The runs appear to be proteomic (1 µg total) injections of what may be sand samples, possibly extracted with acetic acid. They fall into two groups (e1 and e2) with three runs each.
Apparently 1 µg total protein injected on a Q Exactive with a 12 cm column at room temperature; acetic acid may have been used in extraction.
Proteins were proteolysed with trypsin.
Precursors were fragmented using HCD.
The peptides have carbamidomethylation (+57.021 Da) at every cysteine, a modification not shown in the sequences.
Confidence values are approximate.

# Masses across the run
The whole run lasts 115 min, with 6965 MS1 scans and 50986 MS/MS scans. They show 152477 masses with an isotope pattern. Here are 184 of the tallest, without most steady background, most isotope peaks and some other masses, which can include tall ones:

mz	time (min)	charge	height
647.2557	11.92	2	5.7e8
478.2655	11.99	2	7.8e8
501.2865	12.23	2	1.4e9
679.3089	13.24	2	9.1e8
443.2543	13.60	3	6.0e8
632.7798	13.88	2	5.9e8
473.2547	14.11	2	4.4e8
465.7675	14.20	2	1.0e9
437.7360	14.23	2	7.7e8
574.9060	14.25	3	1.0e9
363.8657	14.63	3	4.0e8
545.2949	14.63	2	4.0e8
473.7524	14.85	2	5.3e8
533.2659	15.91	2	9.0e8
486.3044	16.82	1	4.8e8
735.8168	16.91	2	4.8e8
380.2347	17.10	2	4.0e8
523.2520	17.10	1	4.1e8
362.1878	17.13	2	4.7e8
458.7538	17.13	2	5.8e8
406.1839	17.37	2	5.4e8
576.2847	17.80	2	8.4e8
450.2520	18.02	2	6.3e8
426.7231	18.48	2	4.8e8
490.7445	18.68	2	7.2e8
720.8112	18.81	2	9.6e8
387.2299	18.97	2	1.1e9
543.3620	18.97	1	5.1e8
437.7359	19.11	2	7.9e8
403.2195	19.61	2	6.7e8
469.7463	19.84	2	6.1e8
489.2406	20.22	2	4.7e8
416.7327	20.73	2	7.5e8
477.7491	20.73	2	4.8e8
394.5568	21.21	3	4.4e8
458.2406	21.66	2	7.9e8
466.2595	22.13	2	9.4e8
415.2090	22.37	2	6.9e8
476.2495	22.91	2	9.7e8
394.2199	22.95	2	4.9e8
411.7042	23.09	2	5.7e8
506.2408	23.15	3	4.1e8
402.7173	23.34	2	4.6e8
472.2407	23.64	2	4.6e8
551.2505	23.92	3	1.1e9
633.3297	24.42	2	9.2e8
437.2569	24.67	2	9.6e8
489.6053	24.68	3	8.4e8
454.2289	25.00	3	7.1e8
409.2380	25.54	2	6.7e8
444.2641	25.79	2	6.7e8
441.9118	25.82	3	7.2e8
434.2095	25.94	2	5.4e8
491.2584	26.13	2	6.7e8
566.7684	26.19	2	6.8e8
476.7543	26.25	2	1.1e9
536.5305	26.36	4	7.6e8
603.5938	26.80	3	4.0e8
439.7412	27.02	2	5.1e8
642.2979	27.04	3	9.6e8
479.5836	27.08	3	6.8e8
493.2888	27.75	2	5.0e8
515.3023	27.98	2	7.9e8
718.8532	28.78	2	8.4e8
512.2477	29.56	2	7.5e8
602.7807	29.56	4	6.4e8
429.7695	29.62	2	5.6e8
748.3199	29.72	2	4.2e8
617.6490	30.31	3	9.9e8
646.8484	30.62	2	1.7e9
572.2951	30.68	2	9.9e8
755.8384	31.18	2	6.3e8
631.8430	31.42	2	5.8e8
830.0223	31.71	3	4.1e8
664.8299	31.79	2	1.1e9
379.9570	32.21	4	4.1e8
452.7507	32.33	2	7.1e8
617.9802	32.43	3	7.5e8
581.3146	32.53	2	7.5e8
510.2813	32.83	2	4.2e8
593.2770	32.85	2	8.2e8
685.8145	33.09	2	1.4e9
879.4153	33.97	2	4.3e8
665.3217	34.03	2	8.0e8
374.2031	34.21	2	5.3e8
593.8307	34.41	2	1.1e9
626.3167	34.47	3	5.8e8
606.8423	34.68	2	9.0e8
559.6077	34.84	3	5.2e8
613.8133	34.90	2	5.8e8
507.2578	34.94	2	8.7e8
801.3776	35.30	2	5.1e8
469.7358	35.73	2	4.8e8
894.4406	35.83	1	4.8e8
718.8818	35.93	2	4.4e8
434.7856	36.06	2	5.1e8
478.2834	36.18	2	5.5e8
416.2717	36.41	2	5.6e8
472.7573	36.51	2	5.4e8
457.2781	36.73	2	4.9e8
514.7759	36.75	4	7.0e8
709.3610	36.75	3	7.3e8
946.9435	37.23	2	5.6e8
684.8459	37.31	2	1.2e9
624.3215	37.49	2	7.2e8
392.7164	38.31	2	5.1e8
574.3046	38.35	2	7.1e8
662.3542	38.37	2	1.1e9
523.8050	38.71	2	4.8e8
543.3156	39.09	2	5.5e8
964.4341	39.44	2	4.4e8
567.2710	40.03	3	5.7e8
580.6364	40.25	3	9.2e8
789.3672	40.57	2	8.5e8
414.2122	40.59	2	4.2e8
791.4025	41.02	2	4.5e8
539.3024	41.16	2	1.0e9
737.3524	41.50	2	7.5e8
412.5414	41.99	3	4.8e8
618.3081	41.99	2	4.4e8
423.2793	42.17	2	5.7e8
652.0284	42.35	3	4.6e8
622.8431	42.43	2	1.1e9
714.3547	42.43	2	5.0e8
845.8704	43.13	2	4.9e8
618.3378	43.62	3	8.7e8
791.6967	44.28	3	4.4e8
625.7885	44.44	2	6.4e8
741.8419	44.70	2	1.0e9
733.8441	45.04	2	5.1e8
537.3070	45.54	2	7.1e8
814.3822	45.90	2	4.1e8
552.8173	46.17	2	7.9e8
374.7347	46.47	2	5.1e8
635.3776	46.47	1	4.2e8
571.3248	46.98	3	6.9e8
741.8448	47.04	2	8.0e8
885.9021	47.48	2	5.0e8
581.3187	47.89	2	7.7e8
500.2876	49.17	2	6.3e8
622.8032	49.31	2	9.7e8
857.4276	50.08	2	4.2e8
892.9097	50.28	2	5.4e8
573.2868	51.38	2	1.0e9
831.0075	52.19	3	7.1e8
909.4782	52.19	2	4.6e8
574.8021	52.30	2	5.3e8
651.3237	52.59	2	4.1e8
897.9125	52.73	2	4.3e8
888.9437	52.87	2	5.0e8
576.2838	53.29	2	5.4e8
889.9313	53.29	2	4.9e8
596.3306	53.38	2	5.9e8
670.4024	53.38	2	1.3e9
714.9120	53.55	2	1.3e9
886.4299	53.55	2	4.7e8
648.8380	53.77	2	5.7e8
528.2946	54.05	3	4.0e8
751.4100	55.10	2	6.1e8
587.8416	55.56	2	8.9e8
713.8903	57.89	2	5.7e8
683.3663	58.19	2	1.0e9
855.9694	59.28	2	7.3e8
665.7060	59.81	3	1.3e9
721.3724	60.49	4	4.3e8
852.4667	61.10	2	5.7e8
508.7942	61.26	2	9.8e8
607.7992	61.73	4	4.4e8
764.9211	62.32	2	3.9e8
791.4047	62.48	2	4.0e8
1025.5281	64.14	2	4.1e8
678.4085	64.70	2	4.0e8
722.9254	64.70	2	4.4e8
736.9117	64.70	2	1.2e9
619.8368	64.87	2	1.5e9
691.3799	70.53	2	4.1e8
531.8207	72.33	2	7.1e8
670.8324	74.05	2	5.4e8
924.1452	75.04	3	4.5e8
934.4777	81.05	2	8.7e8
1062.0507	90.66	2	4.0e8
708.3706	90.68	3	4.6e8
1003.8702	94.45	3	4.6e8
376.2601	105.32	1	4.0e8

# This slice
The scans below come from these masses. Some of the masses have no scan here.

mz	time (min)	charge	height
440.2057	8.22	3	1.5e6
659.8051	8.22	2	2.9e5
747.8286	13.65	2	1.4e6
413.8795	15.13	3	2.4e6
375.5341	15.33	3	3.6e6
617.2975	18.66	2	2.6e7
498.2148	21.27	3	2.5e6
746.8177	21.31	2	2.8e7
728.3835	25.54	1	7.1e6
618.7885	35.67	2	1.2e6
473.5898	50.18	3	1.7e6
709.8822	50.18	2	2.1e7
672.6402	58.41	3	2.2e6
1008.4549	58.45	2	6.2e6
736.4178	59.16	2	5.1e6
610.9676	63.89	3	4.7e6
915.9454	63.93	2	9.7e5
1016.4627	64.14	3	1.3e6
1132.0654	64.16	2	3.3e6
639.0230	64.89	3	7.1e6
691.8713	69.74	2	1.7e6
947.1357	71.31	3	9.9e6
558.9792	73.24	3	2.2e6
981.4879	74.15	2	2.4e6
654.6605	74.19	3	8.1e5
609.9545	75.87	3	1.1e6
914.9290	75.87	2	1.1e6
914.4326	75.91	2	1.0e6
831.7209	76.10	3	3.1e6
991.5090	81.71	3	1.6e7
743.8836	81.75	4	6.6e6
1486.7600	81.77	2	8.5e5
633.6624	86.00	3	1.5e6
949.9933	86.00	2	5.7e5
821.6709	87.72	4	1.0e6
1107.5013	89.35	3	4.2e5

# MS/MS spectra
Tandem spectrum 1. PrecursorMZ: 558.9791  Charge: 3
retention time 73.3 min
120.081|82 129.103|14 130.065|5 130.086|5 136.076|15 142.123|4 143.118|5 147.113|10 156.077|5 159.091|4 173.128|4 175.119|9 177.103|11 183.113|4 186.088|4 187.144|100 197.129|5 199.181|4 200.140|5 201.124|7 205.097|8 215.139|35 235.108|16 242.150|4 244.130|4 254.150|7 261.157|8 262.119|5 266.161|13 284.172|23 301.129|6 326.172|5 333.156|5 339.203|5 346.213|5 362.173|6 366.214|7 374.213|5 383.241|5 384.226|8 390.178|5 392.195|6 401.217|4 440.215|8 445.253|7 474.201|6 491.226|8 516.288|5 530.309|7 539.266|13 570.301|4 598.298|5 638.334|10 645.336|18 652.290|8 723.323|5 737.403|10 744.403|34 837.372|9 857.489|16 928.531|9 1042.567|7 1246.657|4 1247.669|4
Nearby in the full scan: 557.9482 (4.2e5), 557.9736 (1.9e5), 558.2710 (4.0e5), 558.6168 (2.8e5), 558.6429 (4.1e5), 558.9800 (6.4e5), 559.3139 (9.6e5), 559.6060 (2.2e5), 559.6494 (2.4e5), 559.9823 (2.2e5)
Proposed sequence: TLITGFNAIVDFVHK
Confidence in the match: 0.99
Other contenders: none in contention
Peak annotations: y(1) (147.113); y(2) (284.172); y(3) (383.241); y(4) (530.309); y(5) (645.336); y(6) (744.403); y(7) (857.489); y(8) (928.531); y(9) (1042.567); y(11) (1246.657); b(2) (215.139); y(1)-H2O (129.103); y(1)-NH3 (130.086); y(2)-H2O (266.161); y(3)-NH3 (366.214); b(2)-H2O (197.129); a(2) (187.144); int GF-CO (177.103); int NA (186.088); int GF (205.097); int FN (262.119); int FNA (333.156); int VDF (362.173); int GFNA (390.178); F immonium (120.081); y(11) iso1 (1247.669)
Likely co-fragmented peptide: QVGVPLDNIVVFMNK [z=3] - y(2) (261.157); b(4) (384.226); y(3) (392.195); y(4) (539.266); y(5) (638.334); y(6) (737.403)

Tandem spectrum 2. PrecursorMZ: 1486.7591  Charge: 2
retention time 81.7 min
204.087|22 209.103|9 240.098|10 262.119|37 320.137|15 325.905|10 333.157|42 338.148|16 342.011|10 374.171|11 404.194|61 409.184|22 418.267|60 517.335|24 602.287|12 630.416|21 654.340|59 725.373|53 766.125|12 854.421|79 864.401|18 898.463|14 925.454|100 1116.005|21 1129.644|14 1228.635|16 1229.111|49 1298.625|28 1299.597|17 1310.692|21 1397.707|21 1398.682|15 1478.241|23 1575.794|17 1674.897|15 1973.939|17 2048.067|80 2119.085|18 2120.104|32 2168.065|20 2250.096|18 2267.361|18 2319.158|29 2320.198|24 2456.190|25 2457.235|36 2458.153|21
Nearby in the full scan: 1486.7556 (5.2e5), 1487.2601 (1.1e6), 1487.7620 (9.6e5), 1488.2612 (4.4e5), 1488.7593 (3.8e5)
Proposed sequence: NFAAIHAEAPEFVEMSVEQEILVTGIK
Confidence in the match: 0.99
Other contenders: none in contention
Peak annotations: y(4) (418.267); y(5) (517.335); y(6) (630.416); y(10) (1129.644); y(15) (1674.897); y(18) (2048.067); y(19) (2119.085); y(21) (2319.158); y(22)(2+) (1228.635); b(2) (262.119); b(3) (333.157); b(4) (404.194); b(6) (654.340); b(7) (725.373); b(8) (854.421); b(9) (925.454); b(12) (1298.625); b(13) (1397.707); b(22) (2456.190); b(16)-NH3(2+) (864.401); precursor-NH3(2+) (1478.241); int HA (209.103); int HAE-H2O (320.137); int HAE (338.148); int PEF (374.171); int HAEA (409.184); int PEFVE (602.287); y(19) iso1 (2120.104)

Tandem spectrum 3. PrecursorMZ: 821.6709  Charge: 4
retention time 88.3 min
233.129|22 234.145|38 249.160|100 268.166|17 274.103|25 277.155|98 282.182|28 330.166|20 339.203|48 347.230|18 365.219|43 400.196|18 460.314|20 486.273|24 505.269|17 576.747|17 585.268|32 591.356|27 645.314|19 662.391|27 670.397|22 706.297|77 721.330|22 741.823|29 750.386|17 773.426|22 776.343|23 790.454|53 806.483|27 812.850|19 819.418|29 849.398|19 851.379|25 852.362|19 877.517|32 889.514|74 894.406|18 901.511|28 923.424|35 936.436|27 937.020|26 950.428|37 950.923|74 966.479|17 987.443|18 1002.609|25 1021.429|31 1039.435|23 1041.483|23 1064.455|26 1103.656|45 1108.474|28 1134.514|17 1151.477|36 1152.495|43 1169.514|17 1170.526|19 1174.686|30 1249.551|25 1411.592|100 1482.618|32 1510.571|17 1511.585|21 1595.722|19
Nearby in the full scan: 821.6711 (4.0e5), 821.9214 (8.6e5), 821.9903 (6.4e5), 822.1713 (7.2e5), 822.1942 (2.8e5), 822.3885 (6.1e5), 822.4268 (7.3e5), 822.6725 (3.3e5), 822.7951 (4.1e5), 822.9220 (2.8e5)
Proposed sequence: LYIDTDAGSDQHPGTEAQPLATLVQAMLISK
Confidence in the match: 0.99
Other contenders: none in contention
Peak annotations: y(2) (234.145); y(3) (347.230); y(4) (460.314); y(5) (591.356); y(6) (662.391); y(7) (790.454); y(8) (889.514); y(9) (1002.609); y(10) (1103.656); y(11) (1174.686); b(2) (277.155); b(4) (505.269); b(6) (721.330); b(8) (849.398); b(9) (936.436); b(18)(2+) (950.428); y(7)-NH3 (773.426); a(2) (249.160); int PLA (282.182); int IDT (330.166); int QPL (339.203); b(18)(2+) iso1 (950.923)

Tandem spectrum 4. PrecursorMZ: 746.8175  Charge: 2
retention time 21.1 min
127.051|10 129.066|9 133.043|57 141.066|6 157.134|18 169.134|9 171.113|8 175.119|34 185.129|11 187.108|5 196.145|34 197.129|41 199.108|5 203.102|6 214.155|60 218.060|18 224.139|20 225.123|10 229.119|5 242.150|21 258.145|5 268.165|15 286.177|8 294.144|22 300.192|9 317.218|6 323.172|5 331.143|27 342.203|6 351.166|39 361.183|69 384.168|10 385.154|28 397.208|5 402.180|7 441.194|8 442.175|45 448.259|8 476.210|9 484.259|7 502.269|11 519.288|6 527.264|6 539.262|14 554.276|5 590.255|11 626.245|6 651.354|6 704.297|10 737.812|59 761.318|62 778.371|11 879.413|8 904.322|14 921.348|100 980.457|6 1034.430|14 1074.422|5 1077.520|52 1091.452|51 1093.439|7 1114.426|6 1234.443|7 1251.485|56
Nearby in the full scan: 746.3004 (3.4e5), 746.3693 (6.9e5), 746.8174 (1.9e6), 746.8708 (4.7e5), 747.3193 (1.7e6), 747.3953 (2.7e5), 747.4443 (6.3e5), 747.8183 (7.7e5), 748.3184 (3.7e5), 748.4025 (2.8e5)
Proposed sequence: QLCGLCGNNDGER
Confidence in the match: 0.99
Other contenders: none in contention
Peak annotations: y(1) (175.119); y(3) (361.183); y(4) (476.210); y(5) (590.255); y(6) (704.297); y(7) (761.318); y(8) (921.348); y(9) (1034.430); y(10) (1091.452); y(11) (1251.485); y(11)(2+) (626.245); b(2) (242.150); b(3) (402.180); y(8)-NH3 (904.322); y(10)-NH3 (1074.422); b(2)-H2O (224.139); b(2)-NH3 (225.123); b(3)-H2O (384.168); b(3)-NH3 (385.154); b(4)-H2O (441.194); b(4)-NH3 (442.175); b(5)-H2O (554.276); a(2) (214.155); precursor-H2O(2+) (737.812); int GL (171.113); int CG (218.060); int LCG (331.143); C(cam) immonium (133.043)

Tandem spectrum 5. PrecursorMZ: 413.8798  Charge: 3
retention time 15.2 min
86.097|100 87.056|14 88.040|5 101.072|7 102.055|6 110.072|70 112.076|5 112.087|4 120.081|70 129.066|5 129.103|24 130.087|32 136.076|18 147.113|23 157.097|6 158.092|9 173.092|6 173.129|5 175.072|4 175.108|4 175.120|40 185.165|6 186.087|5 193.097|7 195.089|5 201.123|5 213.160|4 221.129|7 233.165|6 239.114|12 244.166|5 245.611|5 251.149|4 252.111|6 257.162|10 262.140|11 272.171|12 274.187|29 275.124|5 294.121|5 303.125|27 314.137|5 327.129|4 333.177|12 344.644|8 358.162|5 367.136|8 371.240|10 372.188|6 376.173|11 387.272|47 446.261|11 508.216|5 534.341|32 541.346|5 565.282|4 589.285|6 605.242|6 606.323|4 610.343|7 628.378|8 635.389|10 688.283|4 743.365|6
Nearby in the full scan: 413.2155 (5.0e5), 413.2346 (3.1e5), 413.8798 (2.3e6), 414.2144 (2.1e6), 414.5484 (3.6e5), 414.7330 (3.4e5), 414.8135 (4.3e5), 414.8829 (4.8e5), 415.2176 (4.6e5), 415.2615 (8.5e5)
Proposed sequence: THHNDTFLVR
Confidence in the match: 0.99
Other contenders: none in contention
Peak annotations: y(1) (175.120); y(2) (274.187); y(3) (387.272); y(4) (534.341); y(5) (635.389); b(2) (239.114); b(3) (376.173); b(4)(2+) (245.611); b(5) (605.242); b(5)(2+) (303.125); y(1)-NH3 (158.092); y(2)-NH3 (257.162); b(3)-H2O (358.162); b(5)-H2O(2+) (294.121); b(6)-H2O (688.283); b(6)-H2O(2+) (344.644); int LV-CO (185.165); int LV (213.160); int HN (252.111); int HH (275.124); int HND (367.136); L/I immonium (86.097); N immonium (87.056); D immonium (88.040); H immonium (110.072); R-NH3 immonium (112.087); F immonium (120.081)

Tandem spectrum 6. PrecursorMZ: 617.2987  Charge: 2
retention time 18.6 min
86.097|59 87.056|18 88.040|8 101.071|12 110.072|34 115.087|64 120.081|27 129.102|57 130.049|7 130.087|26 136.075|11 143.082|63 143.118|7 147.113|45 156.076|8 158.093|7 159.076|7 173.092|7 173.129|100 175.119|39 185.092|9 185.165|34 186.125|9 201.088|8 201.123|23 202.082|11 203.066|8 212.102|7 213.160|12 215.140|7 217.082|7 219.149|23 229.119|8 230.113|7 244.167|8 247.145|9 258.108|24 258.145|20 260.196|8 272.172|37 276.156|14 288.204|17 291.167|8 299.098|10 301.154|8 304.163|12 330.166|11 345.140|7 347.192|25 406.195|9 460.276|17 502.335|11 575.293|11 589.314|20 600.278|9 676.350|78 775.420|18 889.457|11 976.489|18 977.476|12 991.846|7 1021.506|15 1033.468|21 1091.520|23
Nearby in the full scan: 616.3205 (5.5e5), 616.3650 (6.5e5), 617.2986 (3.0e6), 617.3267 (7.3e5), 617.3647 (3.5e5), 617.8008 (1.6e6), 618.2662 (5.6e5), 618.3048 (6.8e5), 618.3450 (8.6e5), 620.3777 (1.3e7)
Proposed sequence: AADSNVSEIAEK
Confidence in the match: 0.90
Other contenders: none in contention
Peak annotations: y(1) (147.113); y(2) (276.156); y(3) (347.192); y(4) (460.276); y(5) (589.314); y(6) (676.350); y(7) (775.420); y(8) (889.457); y(9) (976.489); y(10) (1091.520); b(2) (143.082); b(3) (258.108); b(4) (345.140); y(1)-H2O (129.102); y(1)-NH3 (130.087); y(2)-H2O (258.145); y(3)-NH3 (330.166); a(2) (115.087); a(3) (230.113); int AE-CO (173.092); int AE (201.088); int SN (202.082); int DS (203.066); int SE (217.082); L/I immonium (86.097); N immonium (87.056); D immonium (88.040)

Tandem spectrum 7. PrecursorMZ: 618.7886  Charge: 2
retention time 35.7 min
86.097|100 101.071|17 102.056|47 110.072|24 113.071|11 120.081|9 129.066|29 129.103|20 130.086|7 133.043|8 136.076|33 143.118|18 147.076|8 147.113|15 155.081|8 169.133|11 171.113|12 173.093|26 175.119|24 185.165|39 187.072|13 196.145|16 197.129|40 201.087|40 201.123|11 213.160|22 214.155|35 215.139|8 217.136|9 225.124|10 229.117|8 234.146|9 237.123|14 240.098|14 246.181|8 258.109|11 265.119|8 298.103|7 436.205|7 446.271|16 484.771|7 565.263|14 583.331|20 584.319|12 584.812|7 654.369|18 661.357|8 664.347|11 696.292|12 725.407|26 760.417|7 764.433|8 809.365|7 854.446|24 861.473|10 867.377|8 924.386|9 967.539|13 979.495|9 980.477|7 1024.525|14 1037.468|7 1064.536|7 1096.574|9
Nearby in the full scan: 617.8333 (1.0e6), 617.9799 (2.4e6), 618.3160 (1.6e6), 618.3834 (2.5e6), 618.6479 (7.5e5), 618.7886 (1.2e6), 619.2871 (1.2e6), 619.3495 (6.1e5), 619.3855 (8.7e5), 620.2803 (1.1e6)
Proposed sequence: CPDSLVFNER
Confidence in the match: 0.50
Other contenders: none in contention
Peak annotations: y(1) (175.119); y(4) (565.263); y(5) (664.347); y(8) (979.495); a(1) (133.043); L/I immonium (86.097); E immonium (102.056); F immonium (120.081)
Likely co-fragmented peptide: QIEQGEAELEAAHTVAR [z=3] - y(4) (446.271); y(5) (583.331); y(6) (654.369); y(7) (725.407); y(8) (854.446); y(9) (967.539); y(10) (1096.574)

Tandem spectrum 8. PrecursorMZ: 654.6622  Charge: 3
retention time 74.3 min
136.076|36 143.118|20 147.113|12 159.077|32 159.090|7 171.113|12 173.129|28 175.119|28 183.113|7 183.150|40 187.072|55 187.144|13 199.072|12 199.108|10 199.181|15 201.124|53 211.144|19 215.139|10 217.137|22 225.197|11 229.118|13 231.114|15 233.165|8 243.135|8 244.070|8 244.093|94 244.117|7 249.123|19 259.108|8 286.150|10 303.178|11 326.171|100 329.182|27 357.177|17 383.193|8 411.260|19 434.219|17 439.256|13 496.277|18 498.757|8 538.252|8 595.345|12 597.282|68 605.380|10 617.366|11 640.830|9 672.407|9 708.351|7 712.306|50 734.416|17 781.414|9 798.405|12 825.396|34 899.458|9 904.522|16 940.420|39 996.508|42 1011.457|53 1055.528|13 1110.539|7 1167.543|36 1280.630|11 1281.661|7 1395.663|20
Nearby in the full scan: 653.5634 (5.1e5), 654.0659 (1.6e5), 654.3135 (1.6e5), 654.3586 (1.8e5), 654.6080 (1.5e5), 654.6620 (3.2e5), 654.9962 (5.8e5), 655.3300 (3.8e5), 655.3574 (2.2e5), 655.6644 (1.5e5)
Proposed sequence: DAGIPIDIGVADIDYMQR
Confidence in the match: 0.99
Other contenders: none in contention
Peak annotations: y(1) (175.119); y(2) (303.178); y(3) (434.219); y(4) (597.282); y(5) (712.306); y(6) (825.396); y(7) (940.420); y(8) (1011.457); y(10) (1167.543); y(11) (1280.630); y(12) (1395.663); b(2) (187.072); b(3) (244.093); b(4) (357.177); y(2)-NH3 (286.150); a(2) (159.077); a(4) (329.182); int GI-CO (143.118); int GI (171.113); int IP-CO (183.150); int ID-CO (201.124); int IP (211.144); int ID (229.118); int PID (326.171); int IPID (439.256); int PIDIG (496.277); int PIDIGV (595.345); Y immonium (136.076)

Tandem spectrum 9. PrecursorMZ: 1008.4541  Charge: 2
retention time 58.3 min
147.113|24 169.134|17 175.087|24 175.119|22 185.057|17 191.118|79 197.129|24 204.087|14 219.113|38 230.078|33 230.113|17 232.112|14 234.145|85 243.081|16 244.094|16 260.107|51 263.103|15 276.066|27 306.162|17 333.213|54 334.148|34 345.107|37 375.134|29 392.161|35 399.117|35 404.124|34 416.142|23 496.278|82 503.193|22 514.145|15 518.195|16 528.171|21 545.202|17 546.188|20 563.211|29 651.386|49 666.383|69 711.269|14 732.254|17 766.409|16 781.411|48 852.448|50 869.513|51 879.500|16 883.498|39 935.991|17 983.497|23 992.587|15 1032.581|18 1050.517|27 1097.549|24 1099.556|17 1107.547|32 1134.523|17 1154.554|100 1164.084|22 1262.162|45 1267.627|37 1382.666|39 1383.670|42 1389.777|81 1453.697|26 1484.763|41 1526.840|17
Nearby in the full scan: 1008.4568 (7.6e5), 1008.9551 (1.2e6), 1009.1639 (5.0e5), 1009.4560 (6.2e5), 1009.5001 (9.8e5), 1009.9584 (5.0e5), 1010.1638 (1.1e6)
Proposed sequence: AFDNDADLGNMADGLYVSK
Confidence in the match: 0.99
Other contenders: none in contention
Peak annotations: y(1) (147.113); y(2) (234.145); y(3) (333.213); y(4) (496.278); y(6) (666.383); y(7) (781.411); y(8) (852.448); y(9) (983.497); y(11) (1154.554); y(12) (1267.627); y(13) (1382.666); y(14) (1453.697); b(2) (219.113); b(5) (563.211); b(5)-H2O (545.202); b(5)-NH3 (546.188); b(7)-NH3 (732.254); a(2) (191.118); int DN (230.078); int ADG (244.094); int FD (263.103); int DND (345.107); int MADG (375.134); int DNDA (416.142); y(13) iso1 (1383.670)

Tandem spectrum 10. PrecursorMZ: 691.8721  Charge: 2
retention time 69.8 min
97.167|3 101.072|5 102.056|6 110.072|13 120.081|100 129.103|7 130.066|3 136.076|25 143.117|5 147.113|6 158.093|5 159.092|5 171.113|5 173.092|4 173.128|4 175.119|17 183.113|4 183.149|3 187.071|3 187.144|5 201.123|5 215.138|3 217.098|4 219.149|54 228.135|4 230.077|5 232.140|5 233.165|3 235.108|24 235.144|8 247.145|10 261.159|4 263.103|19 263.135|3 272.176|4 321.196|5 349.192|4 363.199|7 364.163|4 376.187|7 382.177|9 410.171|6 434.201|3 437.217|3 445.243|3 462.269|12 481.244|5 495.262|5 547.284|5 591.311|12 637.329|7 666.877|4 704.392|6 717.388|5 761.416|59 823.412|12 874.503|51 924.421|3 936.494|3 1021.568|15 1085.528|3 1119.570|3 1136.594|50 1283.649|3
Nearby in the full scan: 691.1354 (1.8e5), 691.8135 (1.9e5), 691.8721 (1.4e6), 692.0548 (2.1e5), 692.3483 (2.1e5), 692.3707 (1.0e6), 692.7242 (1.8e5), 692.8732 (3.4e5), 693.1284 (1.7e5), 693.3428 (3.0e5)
Proposed sequence: VFN[+0.9840]FLGLEVSTR
Confidence in the match: 0.99
Other contenders: none in contention
Peak annotations: y(1) (175.119); y(3) (363.199); y(4) (462.269); y(5) (591.311); y(6) (704.392); y(7) (761.416); y(8) (874.503); y(9) (1021.568); y(10) (1136.594); b(2) (247.145); y(1)-NH3 (158.093); y(4)-NH3 (445.243); y(10)-NH3 (1119.570); a(2) (219.149); int LG-CO (143.117); int LG (171.113); int FL-CO (233.165); int FN[+0.9840]-CO (235.108); int FL (261.159); int FN[+0.9840] (263.103); int N[+0.9840]FL (376.187); int FN[+0.9840]F (410.171); E immonium (102.056); F immonium (120.081)

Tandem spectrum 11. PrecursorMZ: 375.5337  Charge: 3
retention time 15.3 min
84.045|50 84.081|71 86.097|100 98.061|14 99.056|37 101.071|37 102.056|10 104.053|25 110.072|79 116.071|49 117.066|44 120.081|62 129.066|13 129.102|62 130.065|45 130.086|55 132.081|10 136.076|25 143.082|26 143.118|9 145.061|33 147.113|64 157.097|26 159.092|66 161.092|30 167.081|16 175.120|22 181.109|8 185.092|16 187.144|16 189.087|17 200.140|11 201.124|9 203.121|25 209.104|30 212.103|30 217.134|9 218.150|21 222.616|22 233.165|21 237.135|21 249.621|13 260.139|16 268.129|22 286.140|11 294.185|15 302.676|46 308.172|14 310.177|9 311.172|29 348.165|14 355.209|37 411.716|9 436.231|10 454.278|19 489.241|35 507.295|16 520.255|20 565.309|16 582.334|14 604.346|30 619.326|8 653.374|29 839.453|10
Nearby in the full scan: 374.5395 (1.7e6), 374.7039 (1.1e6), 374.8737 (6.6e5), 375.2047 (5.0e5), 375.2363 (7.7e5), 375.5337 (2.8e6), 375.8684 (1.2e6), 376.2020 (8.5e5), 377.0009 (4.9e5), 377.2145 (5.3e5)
Proposed sequence: PSTWAQVHAK
Confidence in the match: 0.99
Other contenders: none in contention
Peak annotations: y(1) (147.113); y(2) (218.150); y(3) (355.209); y(4) (454.278); y(5) (582.334); y(6) (653.374); y(7) (839.453); b(2) (185.092); b(3) (286.140); y(1)-H2O (129.102); y(1)-NH3 (130.086); y(2)-H2O (200.140); y(2)-NH3 (201.124); y(5)-NH3 (565.309); y(7)-NH3(2+) (411.716); b(2)-H2O (167.081); b(3)-H2O (268.129); a(2) (157.097); int VHA (308.172); int AQVH (436.231); Q-NH3 immonium (84.045); K-NH3 immonium (84.081); Q immonium (101.071); H immonium (110.072); W immonium (159.092)

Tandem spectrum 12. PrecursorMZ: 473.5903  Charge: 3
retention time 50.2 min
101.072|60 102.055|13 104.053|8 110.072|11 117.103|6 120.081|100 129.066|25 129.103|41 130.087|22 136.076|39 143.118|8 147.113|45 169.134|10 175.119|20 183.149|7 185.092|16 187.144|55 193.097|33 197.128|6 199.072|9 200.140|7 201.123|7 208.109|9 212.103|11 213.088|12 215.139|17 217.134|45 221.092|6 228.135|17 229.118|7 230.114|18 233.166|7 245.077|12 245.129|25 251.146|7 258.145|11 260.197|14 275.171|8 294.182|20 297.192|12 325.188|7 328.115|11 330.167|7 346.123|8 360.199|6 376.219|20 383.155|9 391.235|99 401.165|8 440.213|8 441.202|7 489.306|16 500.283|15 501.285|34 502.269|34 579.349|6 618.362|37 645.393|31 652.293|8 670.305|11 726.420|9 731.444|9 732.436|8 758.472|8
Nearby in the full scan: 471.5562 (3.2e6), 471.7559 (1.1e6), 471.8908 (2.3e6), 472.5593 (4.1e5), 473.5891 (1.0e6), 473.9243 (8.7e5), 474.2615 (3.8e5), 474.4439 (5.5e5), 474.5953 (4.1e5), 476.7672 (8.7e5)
Proposed sequence: GATIDETIVQPFK
Confidence in the match: 0.99
Other contenders: none in contention
Peak annotations: y(1) (147.113); y(2) (294.182); y(3) (391.235); y(5) (618.362); y(6) (731.444); b(2) (129.066); b(3) (230.114); y(1)-H2O (129.103); y(1)-NH3 (130.087); y(4)-H2O (501.285); y(4)-NH3 (502.269); b(3)-H2O (212.103); b(4)-H2O (325.188); b(5)-H2O (440.213); b(7)-H2O (670.305); a(2) (101.072); int TI-CO (187.144); int TI-H2O (197.128); int VQ-CO (200.140); int ID-CO (201.123); int TI (215.139); int PF-CO (217.134); int VQ (228.135); int ID (229.118); int DE (245.077); int PF (245.129); int DET-H2O (328.115); int TID (330.167); int DET (346.123); E immonium (102.055); F immonium (120.081)

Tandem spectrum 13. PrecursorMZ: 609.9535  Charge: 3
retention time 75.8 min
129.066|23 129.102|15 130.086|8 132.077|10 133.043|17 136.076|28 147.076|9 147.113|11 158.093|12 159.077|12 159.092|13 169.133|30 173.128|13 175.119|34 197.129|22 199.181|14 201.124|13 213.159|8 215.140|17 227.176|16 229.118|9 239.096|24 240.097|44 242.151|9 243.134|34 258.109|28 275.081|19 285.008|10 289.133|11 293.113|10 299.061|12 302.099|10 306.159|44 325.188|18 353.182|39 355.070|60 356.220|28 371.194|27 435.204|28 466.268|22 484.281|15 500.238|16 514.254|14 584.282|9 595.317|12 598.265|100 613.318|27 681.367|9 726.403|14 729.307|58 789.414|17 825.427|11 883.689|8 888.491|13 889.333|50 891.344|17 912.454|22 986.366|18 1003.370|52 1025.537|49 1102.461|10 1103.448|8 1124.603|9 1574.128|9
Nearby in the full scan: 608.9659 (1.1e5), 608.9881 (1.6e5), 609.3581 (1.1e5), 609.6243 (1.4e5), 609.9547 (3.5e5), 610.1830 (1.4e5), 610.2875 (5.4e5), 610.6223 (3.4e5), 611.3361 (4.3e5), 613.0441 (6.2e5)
Proposed sequence: EQIIELVNCMYEMR
Confidence in the match: 0.99
Other contenders: none in contention
Peak annotations: y(1) (175.119); y(2) (306.159); y(3) (435.204); y(4) (598.265); y(5) (729.307); y(6) (889.333); y(7) (1003.370); y(8) (1102.461); b(2) (258.109); b(3) (371.194); b(4) (484.281); b(5) (613.318); b(6) (726.403); y(1)-NH3 (158.093); y(2)-NH3 (289.133); y(7)-NH3 (986.366); b(2)-H2O (240.097); b(3)-H2O (353.182); b(4)-H2O (466.268); b(5)-H2O (595.317); int II-CO (199.181); int LV (213.159); int IE-CO (215.140); int II (227.176); int QI (242.151); int IE (243.134); int NC (275.081); int YE (293.113); int IIE (356.220); C(cam) immonium (133.043); Y immonium (136.076)

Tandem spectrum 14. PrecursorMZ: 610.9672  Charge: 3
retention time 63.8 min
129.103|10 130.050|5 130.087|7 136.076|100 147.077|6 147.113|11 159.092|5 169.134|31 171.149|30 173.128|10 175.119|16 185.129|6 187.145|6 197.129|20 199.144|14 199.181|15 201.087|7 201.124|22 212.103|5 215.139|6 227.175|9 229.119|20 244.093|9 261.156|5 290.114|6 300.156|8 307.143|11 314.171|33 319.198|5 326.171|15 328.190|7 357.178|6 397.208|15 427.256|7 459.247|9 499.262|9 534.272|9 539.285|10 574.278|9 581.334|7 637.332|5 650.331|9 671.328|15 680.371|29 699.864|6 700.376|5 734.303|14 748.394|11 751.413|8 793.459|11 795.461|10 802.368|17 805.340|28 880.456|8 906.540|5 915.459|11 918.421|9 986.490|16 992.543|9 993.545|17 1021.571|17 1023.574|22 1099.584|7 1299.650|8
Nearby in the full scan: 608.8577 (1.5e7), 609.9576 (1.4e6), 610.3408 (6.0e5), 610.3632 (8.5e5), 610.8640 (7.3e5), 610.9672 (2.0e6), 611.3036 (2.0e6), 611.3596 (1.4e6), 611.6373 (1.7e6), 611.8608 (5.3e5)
Proposed sequence: GDYPVEALAIMHNICK
Confidence in the match: 0.99
Other contenders: none in contention
Peak annotations: y(1) (147.113); y(2) (307.143); y(4) (534.272); y(5) (671.328); y(6) (802.368); y(7) (915.459); y(8) (986.490); y(9) (1099.584); y(11) (1299.650); y(11)(2+) (650.331); y(12)(2+) (699.864); y(13)(2+) (748.394); y(13)(3+) (499.262); y(1)-H2O (129.103); y(1)-NH3 (130.087); y(2)-NH3 (290.114); int VEA (300.156); int PVE (326.171); int PVEA (397.208); Y immonium (136.076)
Likely co-fragmented peptide: VVDLISYIATK [z=2] - b(2) (199.144); b(3) (314.171); y(3) (319.198); b(4) (427.256); y(7) (795.461); y(9) (1023.574)

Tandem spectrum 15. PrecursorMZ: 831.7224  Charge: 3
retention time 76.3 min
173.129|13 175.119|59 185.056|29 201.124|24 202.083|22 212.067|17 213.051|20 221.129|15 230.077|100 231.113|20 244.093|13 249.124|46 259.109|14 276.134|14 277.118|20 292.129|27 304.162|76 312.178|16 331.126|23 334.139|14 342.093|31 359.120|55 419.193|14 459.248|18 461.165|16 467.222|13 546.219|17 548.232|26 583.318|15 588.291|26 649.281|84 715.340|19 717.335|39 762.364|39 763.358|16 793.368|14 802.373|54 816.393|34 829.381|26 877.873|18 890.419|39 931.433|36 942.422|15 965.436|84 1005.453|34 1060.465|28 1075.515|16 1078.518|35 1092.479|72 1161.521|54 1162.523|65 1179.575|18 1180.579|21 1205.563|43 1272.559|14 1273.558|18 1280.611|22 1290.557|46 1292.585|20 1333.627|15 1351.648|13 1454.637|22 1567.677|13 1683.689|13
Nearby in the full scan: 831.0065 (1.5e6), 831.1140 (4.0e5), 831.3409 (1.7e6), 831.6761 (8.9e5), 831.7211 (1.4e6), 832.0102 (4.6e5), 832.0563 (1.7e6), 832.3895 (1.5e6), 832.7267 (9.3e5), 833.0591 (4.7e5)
Proposed sequence: EFADTSSIYQATTLYSTFYER
Confidence in the match: 0.99
Other contenders: none in contention
Peak annotations: y(1) (175.119); y(2) (304.162); y(3) (467.222); y(5) (715.340); y(6) (802.373); y(7) (965.436); y(8) (1078.518); y(9) (1179.575); y(10) (1280.611); y(11) (1351.648); b(2) (277.118); y(11)-H2O (1333.627); b(2)-H2O (259.109); b(5)-H2O (546.219); a(2) (249.124); int FAD (334.139); y(9) iso1 (1180.579)
Likely co-fragmented peptide: DNEFMTADNYETEDVEEFHR [z=3] - b(2) (230.077); y(2) (312.178); b(3) (359.120); y(3) (459.248); y(4) (588.291); y(5) (717.335); y(7) (931.433); y(8) (1060.465); y(9) (1161.521); y(10) (1290.557)

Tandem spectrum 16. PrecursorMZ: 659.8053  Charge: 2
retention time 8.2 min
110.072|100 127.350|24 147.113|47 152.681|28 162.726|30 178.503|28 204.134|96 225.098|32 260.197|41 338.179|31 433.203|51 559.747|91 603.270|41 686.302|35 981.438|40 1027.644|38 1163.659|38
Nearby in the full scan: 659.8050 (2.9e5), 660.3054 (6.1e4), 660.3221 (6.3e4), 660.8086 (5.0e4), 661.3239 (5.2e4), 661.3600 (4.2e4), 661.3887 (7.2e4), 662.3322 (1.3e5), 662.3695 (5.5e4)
Proposed sequence: ISHGQYAENN[+0.9840]GK
Confidence in the match: 0.98
Other contenders: none in contention
Peak annotations: y(1) (147.113); y(2) (204.134); y(4) (433.203); y(9) (981.438); y(10)(2+) (559.747); y(11)(2+) (603.270); b(3) (338.179); int SH (225.098); H immonium (110.072)

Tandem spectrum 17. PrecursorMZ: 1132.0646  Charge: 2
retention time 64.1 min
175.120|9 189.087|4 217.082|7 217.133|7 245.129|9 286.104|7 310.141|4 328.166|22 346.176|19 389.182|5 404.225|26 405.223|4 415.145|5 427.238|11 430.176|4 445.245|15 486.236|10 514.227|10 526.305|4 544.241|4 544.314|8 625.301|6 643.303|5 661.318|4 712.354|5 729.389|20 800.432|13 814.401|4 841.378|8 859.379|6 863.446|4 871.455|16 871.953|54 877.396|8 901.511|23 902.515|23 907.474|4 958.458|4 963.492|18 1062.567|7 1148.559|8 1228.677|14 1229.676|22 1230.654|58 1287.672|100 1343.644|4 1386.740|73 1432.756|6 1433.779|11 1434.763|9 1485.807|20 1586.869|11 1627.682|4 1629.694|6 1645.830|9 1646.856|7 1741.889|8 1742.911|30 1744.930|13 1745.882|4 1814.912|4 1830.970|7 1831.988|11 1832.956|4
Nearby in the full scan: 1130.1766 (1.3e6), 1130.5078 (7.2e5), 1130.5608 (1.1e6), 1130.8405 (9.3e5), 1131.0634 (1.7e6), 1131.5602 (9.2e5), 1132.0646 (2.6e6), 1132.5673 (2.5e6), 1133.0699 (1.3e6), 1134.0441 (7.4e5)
Proposed sequence: SESEPFTVVGPAVYAPLDSAAR
Confidence in the match: 0.99
Other contenders: none in contention
Peak annotations: y(1) (175.120); y(4) (404.225); y(7) (729.389); y(8) (800.432); y(9) (963.492); y(10) (1062.567); y(12) (1230.654); y(13) (1287.672); y(14) (1386.740); y(15) (1485.807); y(16) (1586.869); y(18) (1830.970); b(2) (217.082); b(8) (877.396); y(7)-NH3 (712.354); y(18)-NH3(2+) (907.474); b(3)-H2O (286.104); b(4)-H2O (415.145); b(8)-H2O (859.379); b(9)-H2O (958.458); a(2) (189.087); int PF-CO (217.133); int PF (245.129); int PFT-H2O (328.166); int PFT (346.176); int PFTV (445.245); int PFTVV (544.314); y(18) iso1 (1831.988)

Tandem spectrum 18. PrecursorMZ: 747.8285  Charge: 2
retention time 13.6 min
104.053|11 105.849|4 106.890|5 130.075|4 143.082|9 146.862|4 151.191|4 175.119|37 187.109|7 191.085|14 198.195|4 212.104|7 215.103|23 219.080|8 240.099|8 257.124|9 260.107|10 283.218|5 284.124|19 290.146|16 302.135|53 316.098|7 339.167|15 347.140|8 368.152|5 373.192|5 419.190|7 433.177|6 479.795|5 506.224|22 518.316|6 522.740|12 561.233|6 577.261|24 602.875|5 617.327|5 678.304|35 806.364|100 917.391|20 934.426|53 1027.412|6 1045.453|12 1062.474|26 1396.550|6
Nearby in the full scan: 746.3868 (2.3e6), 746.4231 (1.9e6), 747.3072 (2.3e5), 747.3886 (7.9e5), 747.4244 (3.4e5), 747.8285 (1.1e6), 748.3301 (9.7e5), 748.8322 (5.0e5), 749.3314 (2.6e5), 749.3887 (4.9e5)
Proposed sequence: VDSMQQGATASEDR
Confidence in the match: 0.99
Other contenders: none in contention
Peak annotations: y(1) (175.119); y(2) (290.146); y(3) (419.190); y(4) (506.224); y(5) (577.261); y(6) (678.304); y(8) (806.364); y(9) (934.426); y(10) (1062.474); b(2) (215.103); b(3) (302.135); b(4) (433.177); b(5) (561.233); y(9)-NH3 (917.391); y(10)-NH3 (1045.453); y(10)-H2O(2+) (522.740); b(3)-H2O (284.124); a(2) (187.109); int SM-CO (191.085); int SM (219.080); int QQ (257.124); int MQ (260.107); int SMQ (347.140); M immonium (104.053)

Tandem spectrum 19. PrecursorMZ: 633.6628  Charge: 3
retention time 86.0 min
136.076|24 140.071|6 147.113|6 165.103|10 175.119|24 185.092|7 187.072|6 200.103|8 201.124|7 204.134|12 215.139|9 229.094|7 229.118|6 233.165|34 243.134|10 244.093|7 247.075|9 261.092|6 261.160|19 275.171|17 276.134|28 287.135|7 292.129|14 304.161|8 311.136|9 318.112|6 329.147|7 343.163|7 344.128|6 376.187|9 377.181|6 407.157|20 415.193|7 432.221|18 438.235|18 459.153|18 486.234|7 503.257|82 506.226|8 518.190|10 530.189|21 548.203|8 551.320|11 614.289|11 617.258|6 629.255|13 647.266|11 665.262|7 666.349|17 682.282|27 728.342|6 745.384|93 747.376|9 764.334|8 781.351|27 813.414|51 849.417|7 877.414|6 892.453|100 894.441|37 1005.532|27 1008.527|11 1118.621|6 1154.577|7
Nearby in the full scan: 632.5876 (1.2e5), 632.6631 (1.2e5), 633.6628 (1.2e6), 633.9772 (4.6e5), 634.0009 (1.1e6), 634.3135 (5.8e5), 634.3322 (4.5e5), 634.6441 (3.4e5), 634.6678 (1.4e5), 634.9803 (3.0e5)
Proposed sequence: FQYQDVLLFLEAQER
Confidence in the match: 0.99
Other contenders: none in contention
Peak annotations: y(1) (175.119); y(2) (304.161); y(3) (432.221); y(4) (503.257); y(6) (745.384); y(7) (892.453); y(8) (1005.532); y(9) (1118.621); b(2) (276.134); b(5) (682.282); b(6) (781.351); b(7) (894.441); y(2)-NH3 (287.135); y(3)-NH3 (415.193); y(4)-NH3 (486.234); y(5)-H2O (614.289); b(5)-NH3 (665.262); b(7)-NH3 (877.414); int AQ (200.103); int LE-CO (215.139); int LF-CO (233.165); int LE (243.134); int QD (244.093); int LF (261.160); int QY (292.129); int EAQ-H2O (311.136); int EAQ (329.147); int QDV (343.163); int YQD (407.157); int YQDV (506.226); Y immonium (136.076)

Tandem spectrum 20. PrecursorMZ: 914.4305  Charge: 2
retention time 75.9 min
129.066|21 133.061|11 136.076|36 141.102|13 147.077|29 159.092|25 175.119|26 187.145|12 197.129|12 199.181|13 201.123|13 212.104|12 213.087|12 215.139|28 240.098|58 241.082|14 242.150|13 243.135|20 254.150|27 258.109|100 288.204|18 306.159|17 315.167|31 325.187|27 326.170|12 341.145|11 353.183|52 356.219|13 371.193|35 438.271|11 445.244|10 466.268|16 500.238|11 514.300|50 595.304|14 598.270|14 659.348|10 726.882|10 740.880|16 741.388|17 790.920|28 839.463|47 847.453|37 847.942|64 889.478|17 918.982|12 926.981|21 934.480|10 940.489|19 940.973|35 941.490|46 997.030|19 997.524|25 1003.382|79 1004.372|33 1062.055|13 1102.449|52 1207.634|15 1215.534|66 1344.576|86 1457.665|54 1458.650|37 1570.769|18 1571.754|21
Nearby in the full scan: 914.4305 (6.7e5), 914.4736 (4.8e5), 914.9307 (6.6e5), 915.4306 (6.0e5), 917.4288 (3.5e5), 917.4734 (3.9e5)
The same neutral mass as scan 13, in a different charge state and at about the same time. The peaks in common include scan 13's b(2), b(3), y(1), y(2), y(4), y(7) and y(8).
Proposed sequence: EQIIELVNCMYEMR
Confidence in the match: 0.99
Other contenders: none in contention
Peak annotations: y(1) (175.119); y(2) (306.159); y(4) (598.270); y(7) (1003.382); y(8) (1102.449); y(9) (1215.534); y(10) (1344.576); y(11) (1457.665); b(2) (258.109); b(3) (371.193); b(2)-H2O (240.098); b(2)-NH3 (241.082); b(3)-H2O (353.183); b(4)-H2O (466.268); b(5)-H2O (595.304); int IE-CO (215.139); int QI (242.150); int IE (243.135); int IIE (356.219); Y immonium (136.076)

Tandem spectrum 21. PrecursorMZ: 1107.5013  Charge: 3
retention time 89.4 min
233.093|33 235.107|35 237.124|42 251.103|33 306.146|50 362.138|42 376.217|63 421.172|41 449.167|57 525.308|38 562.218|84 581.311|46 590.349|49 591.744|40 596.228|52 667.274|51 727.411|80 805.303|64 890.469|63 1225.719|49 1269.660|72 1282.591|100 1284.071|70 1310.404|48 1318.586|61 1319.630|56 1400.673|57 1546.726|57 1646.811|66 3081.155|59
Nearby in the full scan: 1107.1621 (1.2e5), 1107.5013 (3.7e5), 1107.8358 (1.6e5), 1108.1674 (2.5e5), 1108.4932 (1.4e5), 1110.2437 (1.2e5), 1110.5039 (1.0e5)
Proposed sequence: DTYSFAAPDFSDQDLTFETFMYHTIATGK selected as M+1
Confidence in the match: 0.60
Other contenders: none in contention
Peak annotations: y(4) (376.217); y(6) (590.349); y(7) (727.411); y(8) (890.469); y(14) (1646.811); y(22)(2+) (1282.591); b(3)-H2O (362.138); b(4)-H2O (449.167); b(5)-H2O (596.228); b(6)-H2O (667.274); int SFA (306.146); int PDFSD (562.218)

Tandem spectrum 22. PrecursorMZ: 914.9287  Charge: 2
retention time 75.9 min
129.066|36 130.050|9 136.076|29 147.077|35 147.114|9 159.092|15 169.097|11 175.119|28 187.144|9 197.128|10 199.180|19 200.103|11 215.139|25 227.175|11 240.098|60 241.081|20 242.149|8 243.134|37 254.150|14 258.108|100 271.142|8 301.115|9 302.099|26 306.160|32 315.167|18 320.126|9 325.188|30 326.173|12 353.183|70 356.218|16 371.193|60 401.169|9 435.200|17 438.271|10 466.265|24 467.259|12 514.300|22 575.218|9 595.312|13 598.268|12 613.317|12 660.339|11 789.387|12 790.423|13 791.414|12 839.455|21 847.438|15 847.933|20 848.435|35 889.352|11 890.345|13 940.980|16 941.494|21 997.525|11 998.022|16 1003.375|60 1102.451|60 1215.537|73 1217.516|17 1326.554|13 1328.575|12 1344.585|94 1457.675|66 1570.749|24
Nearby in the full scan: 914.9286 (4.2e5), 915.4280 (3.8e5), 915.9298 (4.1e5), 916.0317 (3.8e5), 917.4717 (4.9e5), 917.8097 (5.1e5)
Proposed sequence: EQIIELVNCMYEMR selected as M+1
Confidence in the match: 0.99
Other contenders: none in contention
Peak annotations: y(1) (175.119); y(2) (306.160); y(3) (435.200); y(4) (598.268); y(6) (889.352); y(7) (1003.375); y(8) (1102.451); y(9) (1215.537); y(10) (1344.585); y(11) (1457.675); y(12) (1570.749); b(2) (258.108); b(3) (371.193); b(5) (613.317); y(10)-H2O (1326.554); b(2)-H2O (240.098); b(2)-NH3 (241.081); b(3)-H2O (353.183); b(4)-H2O (466.265); b(4)-NH3 (467.259); b(5)-H2O (595.312); int II-CO (199.180); int IE-CO (215.139); int II (227.175); int QI (242.149); int IE (243.134); int IIE (356.218); Y immonium (136.076)

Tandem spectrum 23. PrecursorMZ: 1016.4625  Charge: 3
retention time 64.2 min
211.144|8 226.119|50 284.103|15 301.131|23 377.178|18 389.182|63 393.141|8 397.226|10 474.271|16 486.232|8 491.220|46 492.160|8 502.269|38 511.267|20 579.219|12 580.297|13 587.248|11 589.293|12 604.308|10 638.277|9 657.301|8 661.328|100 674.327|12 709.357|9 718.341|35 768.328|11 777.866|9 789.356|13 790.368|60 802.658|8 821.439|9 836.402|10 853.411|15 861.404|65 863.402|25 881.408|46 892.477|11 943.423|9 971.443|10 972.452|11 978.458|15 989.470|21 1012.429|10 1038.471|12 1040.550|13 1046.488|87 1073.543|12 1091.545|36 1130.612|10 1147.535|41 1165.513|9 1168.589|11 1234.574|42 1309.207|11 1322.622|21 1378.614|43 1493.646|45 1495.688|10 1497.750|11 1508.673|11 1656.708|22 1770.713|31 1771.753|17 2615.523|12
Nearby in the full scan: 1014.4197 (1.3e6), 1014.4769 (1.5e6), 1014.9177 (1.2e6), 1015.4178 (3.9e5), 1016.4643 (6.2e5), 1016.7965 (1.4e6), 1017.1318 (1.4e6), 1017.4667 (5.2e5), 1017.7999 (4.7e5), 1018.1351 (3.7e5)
Proposed sequence: PQYLSEYPIWNYDGSSTGQAEGLNSDR
Confidence in the match: 0.99
Other contenders: none in contention
Peak annotations: y(3) (377.178); y(4) (491.220); y(5) (604.308); y(6) (661.328); y(7) (790.368); y(8) (861.404); y(9) (989.470); y(10) (1046.488); y(11) (1147.535); y(12) (1234.574); y(14) (1378.614); y(15) (1493.646); y(16) (1656.708); y(21)(2+) (1165.513); b(2) (226.119); b(3) (389.182); b(4) (502.269); b(5) (589.293); b(6) (718.341); b(7) (881.408); b(8) (978.458); b(9) (1091.545); y(9)-H2O (971.443); y(9)-NH3 (972.452); y(9)-H2O(2+) (486.232); b(7)-H2O (863.402); b(9)-H2O (1073.543); a(4) (474.271); a(7) (853.411); int PI (211.144); int WN (301.131); int NYD (393.141); int PIW (397.226); int PIWN (511.267); int WNYD (579.219); int PIWNY (674.327); int PIWNYD (789.356)

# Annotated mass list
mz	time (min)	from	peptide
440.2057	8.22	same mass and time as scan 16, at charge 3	ISHGQYAENN[+0.9840]GK
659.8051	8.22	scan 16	ISHGQYAENN[+0.9840]GK
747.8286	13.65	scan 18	VDSMQQGATASEDR
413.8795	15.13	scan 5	THHNDTFLVR
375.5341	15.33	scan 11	PSTWAQVHAK
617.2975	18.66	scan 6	AADSNVSEIAEK
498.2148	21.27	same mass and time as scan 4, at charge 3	QLCGLCGNNDGER
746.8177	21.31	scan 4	QLCGLCGNNDGER
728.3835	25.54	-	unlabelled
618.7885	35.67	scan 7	CPDSLVFNER (uncertain)
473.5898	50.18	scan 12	GATIDETIVQPFK
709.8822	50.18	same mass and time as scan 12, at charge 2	GATIDETIVQPFK
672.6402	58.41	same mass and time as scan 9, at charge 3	AFDNDADLGNMADGLYVSK
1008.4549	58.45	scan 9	AFDNDADLGNMADGLYVSK
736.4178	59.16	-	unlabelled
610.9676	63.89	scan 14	GDYPVEALAIMHNICK
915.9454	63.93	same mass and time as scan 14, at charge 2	GDYPVEALAIMHNICK
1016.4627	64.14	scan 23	PQYLSEYPIWNYDGSSTGQAEGLNSDR
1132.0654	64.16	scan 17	SESEPFTVVGPAVYAPLDSAAR
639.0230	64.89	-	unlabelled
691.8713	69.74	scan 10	VFN[+0.9840]FLGLEVSTR
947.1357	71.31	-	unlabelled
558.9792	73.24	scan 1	TLITGFNAIVDFVHK
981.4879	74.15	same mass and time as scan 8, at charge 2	DAGIPIDIGVADIDYMQR
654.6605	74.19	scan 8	DAGIPIDIGVADIDYMQR
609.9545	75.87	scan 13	EQIIELVNCMYEMR
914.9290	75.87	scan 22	EQIIELVNCMYEMR selected as M+1
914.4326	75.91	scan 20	EQIIELVNCMYEMR
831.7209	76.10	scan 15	EFADTSSIYQATTLYSTFYER
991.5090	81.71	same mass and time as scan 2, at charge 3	NFAAIHAEAPEFVEMSVEQEILVTGIK
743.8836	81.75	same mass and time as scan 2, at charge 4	NFAAIHAEAPEFVEMSVEQEILVTGIK
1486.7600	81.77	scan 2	NFAAIHAEAPEFVEMSVEQEILVTGIK
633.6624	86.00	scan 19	FQYQDVLLFLEAQER
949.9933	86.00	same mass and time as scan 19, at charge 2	FQYQDVLLFLEAQER
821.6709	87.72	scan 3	LYIDTDAGSDQHPGTEAQPLATLVQAMLISK
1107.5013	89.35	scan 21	DTYSFAAPDFSDQDLTFETFMYHTIATGK selected as M+1 (uncertain)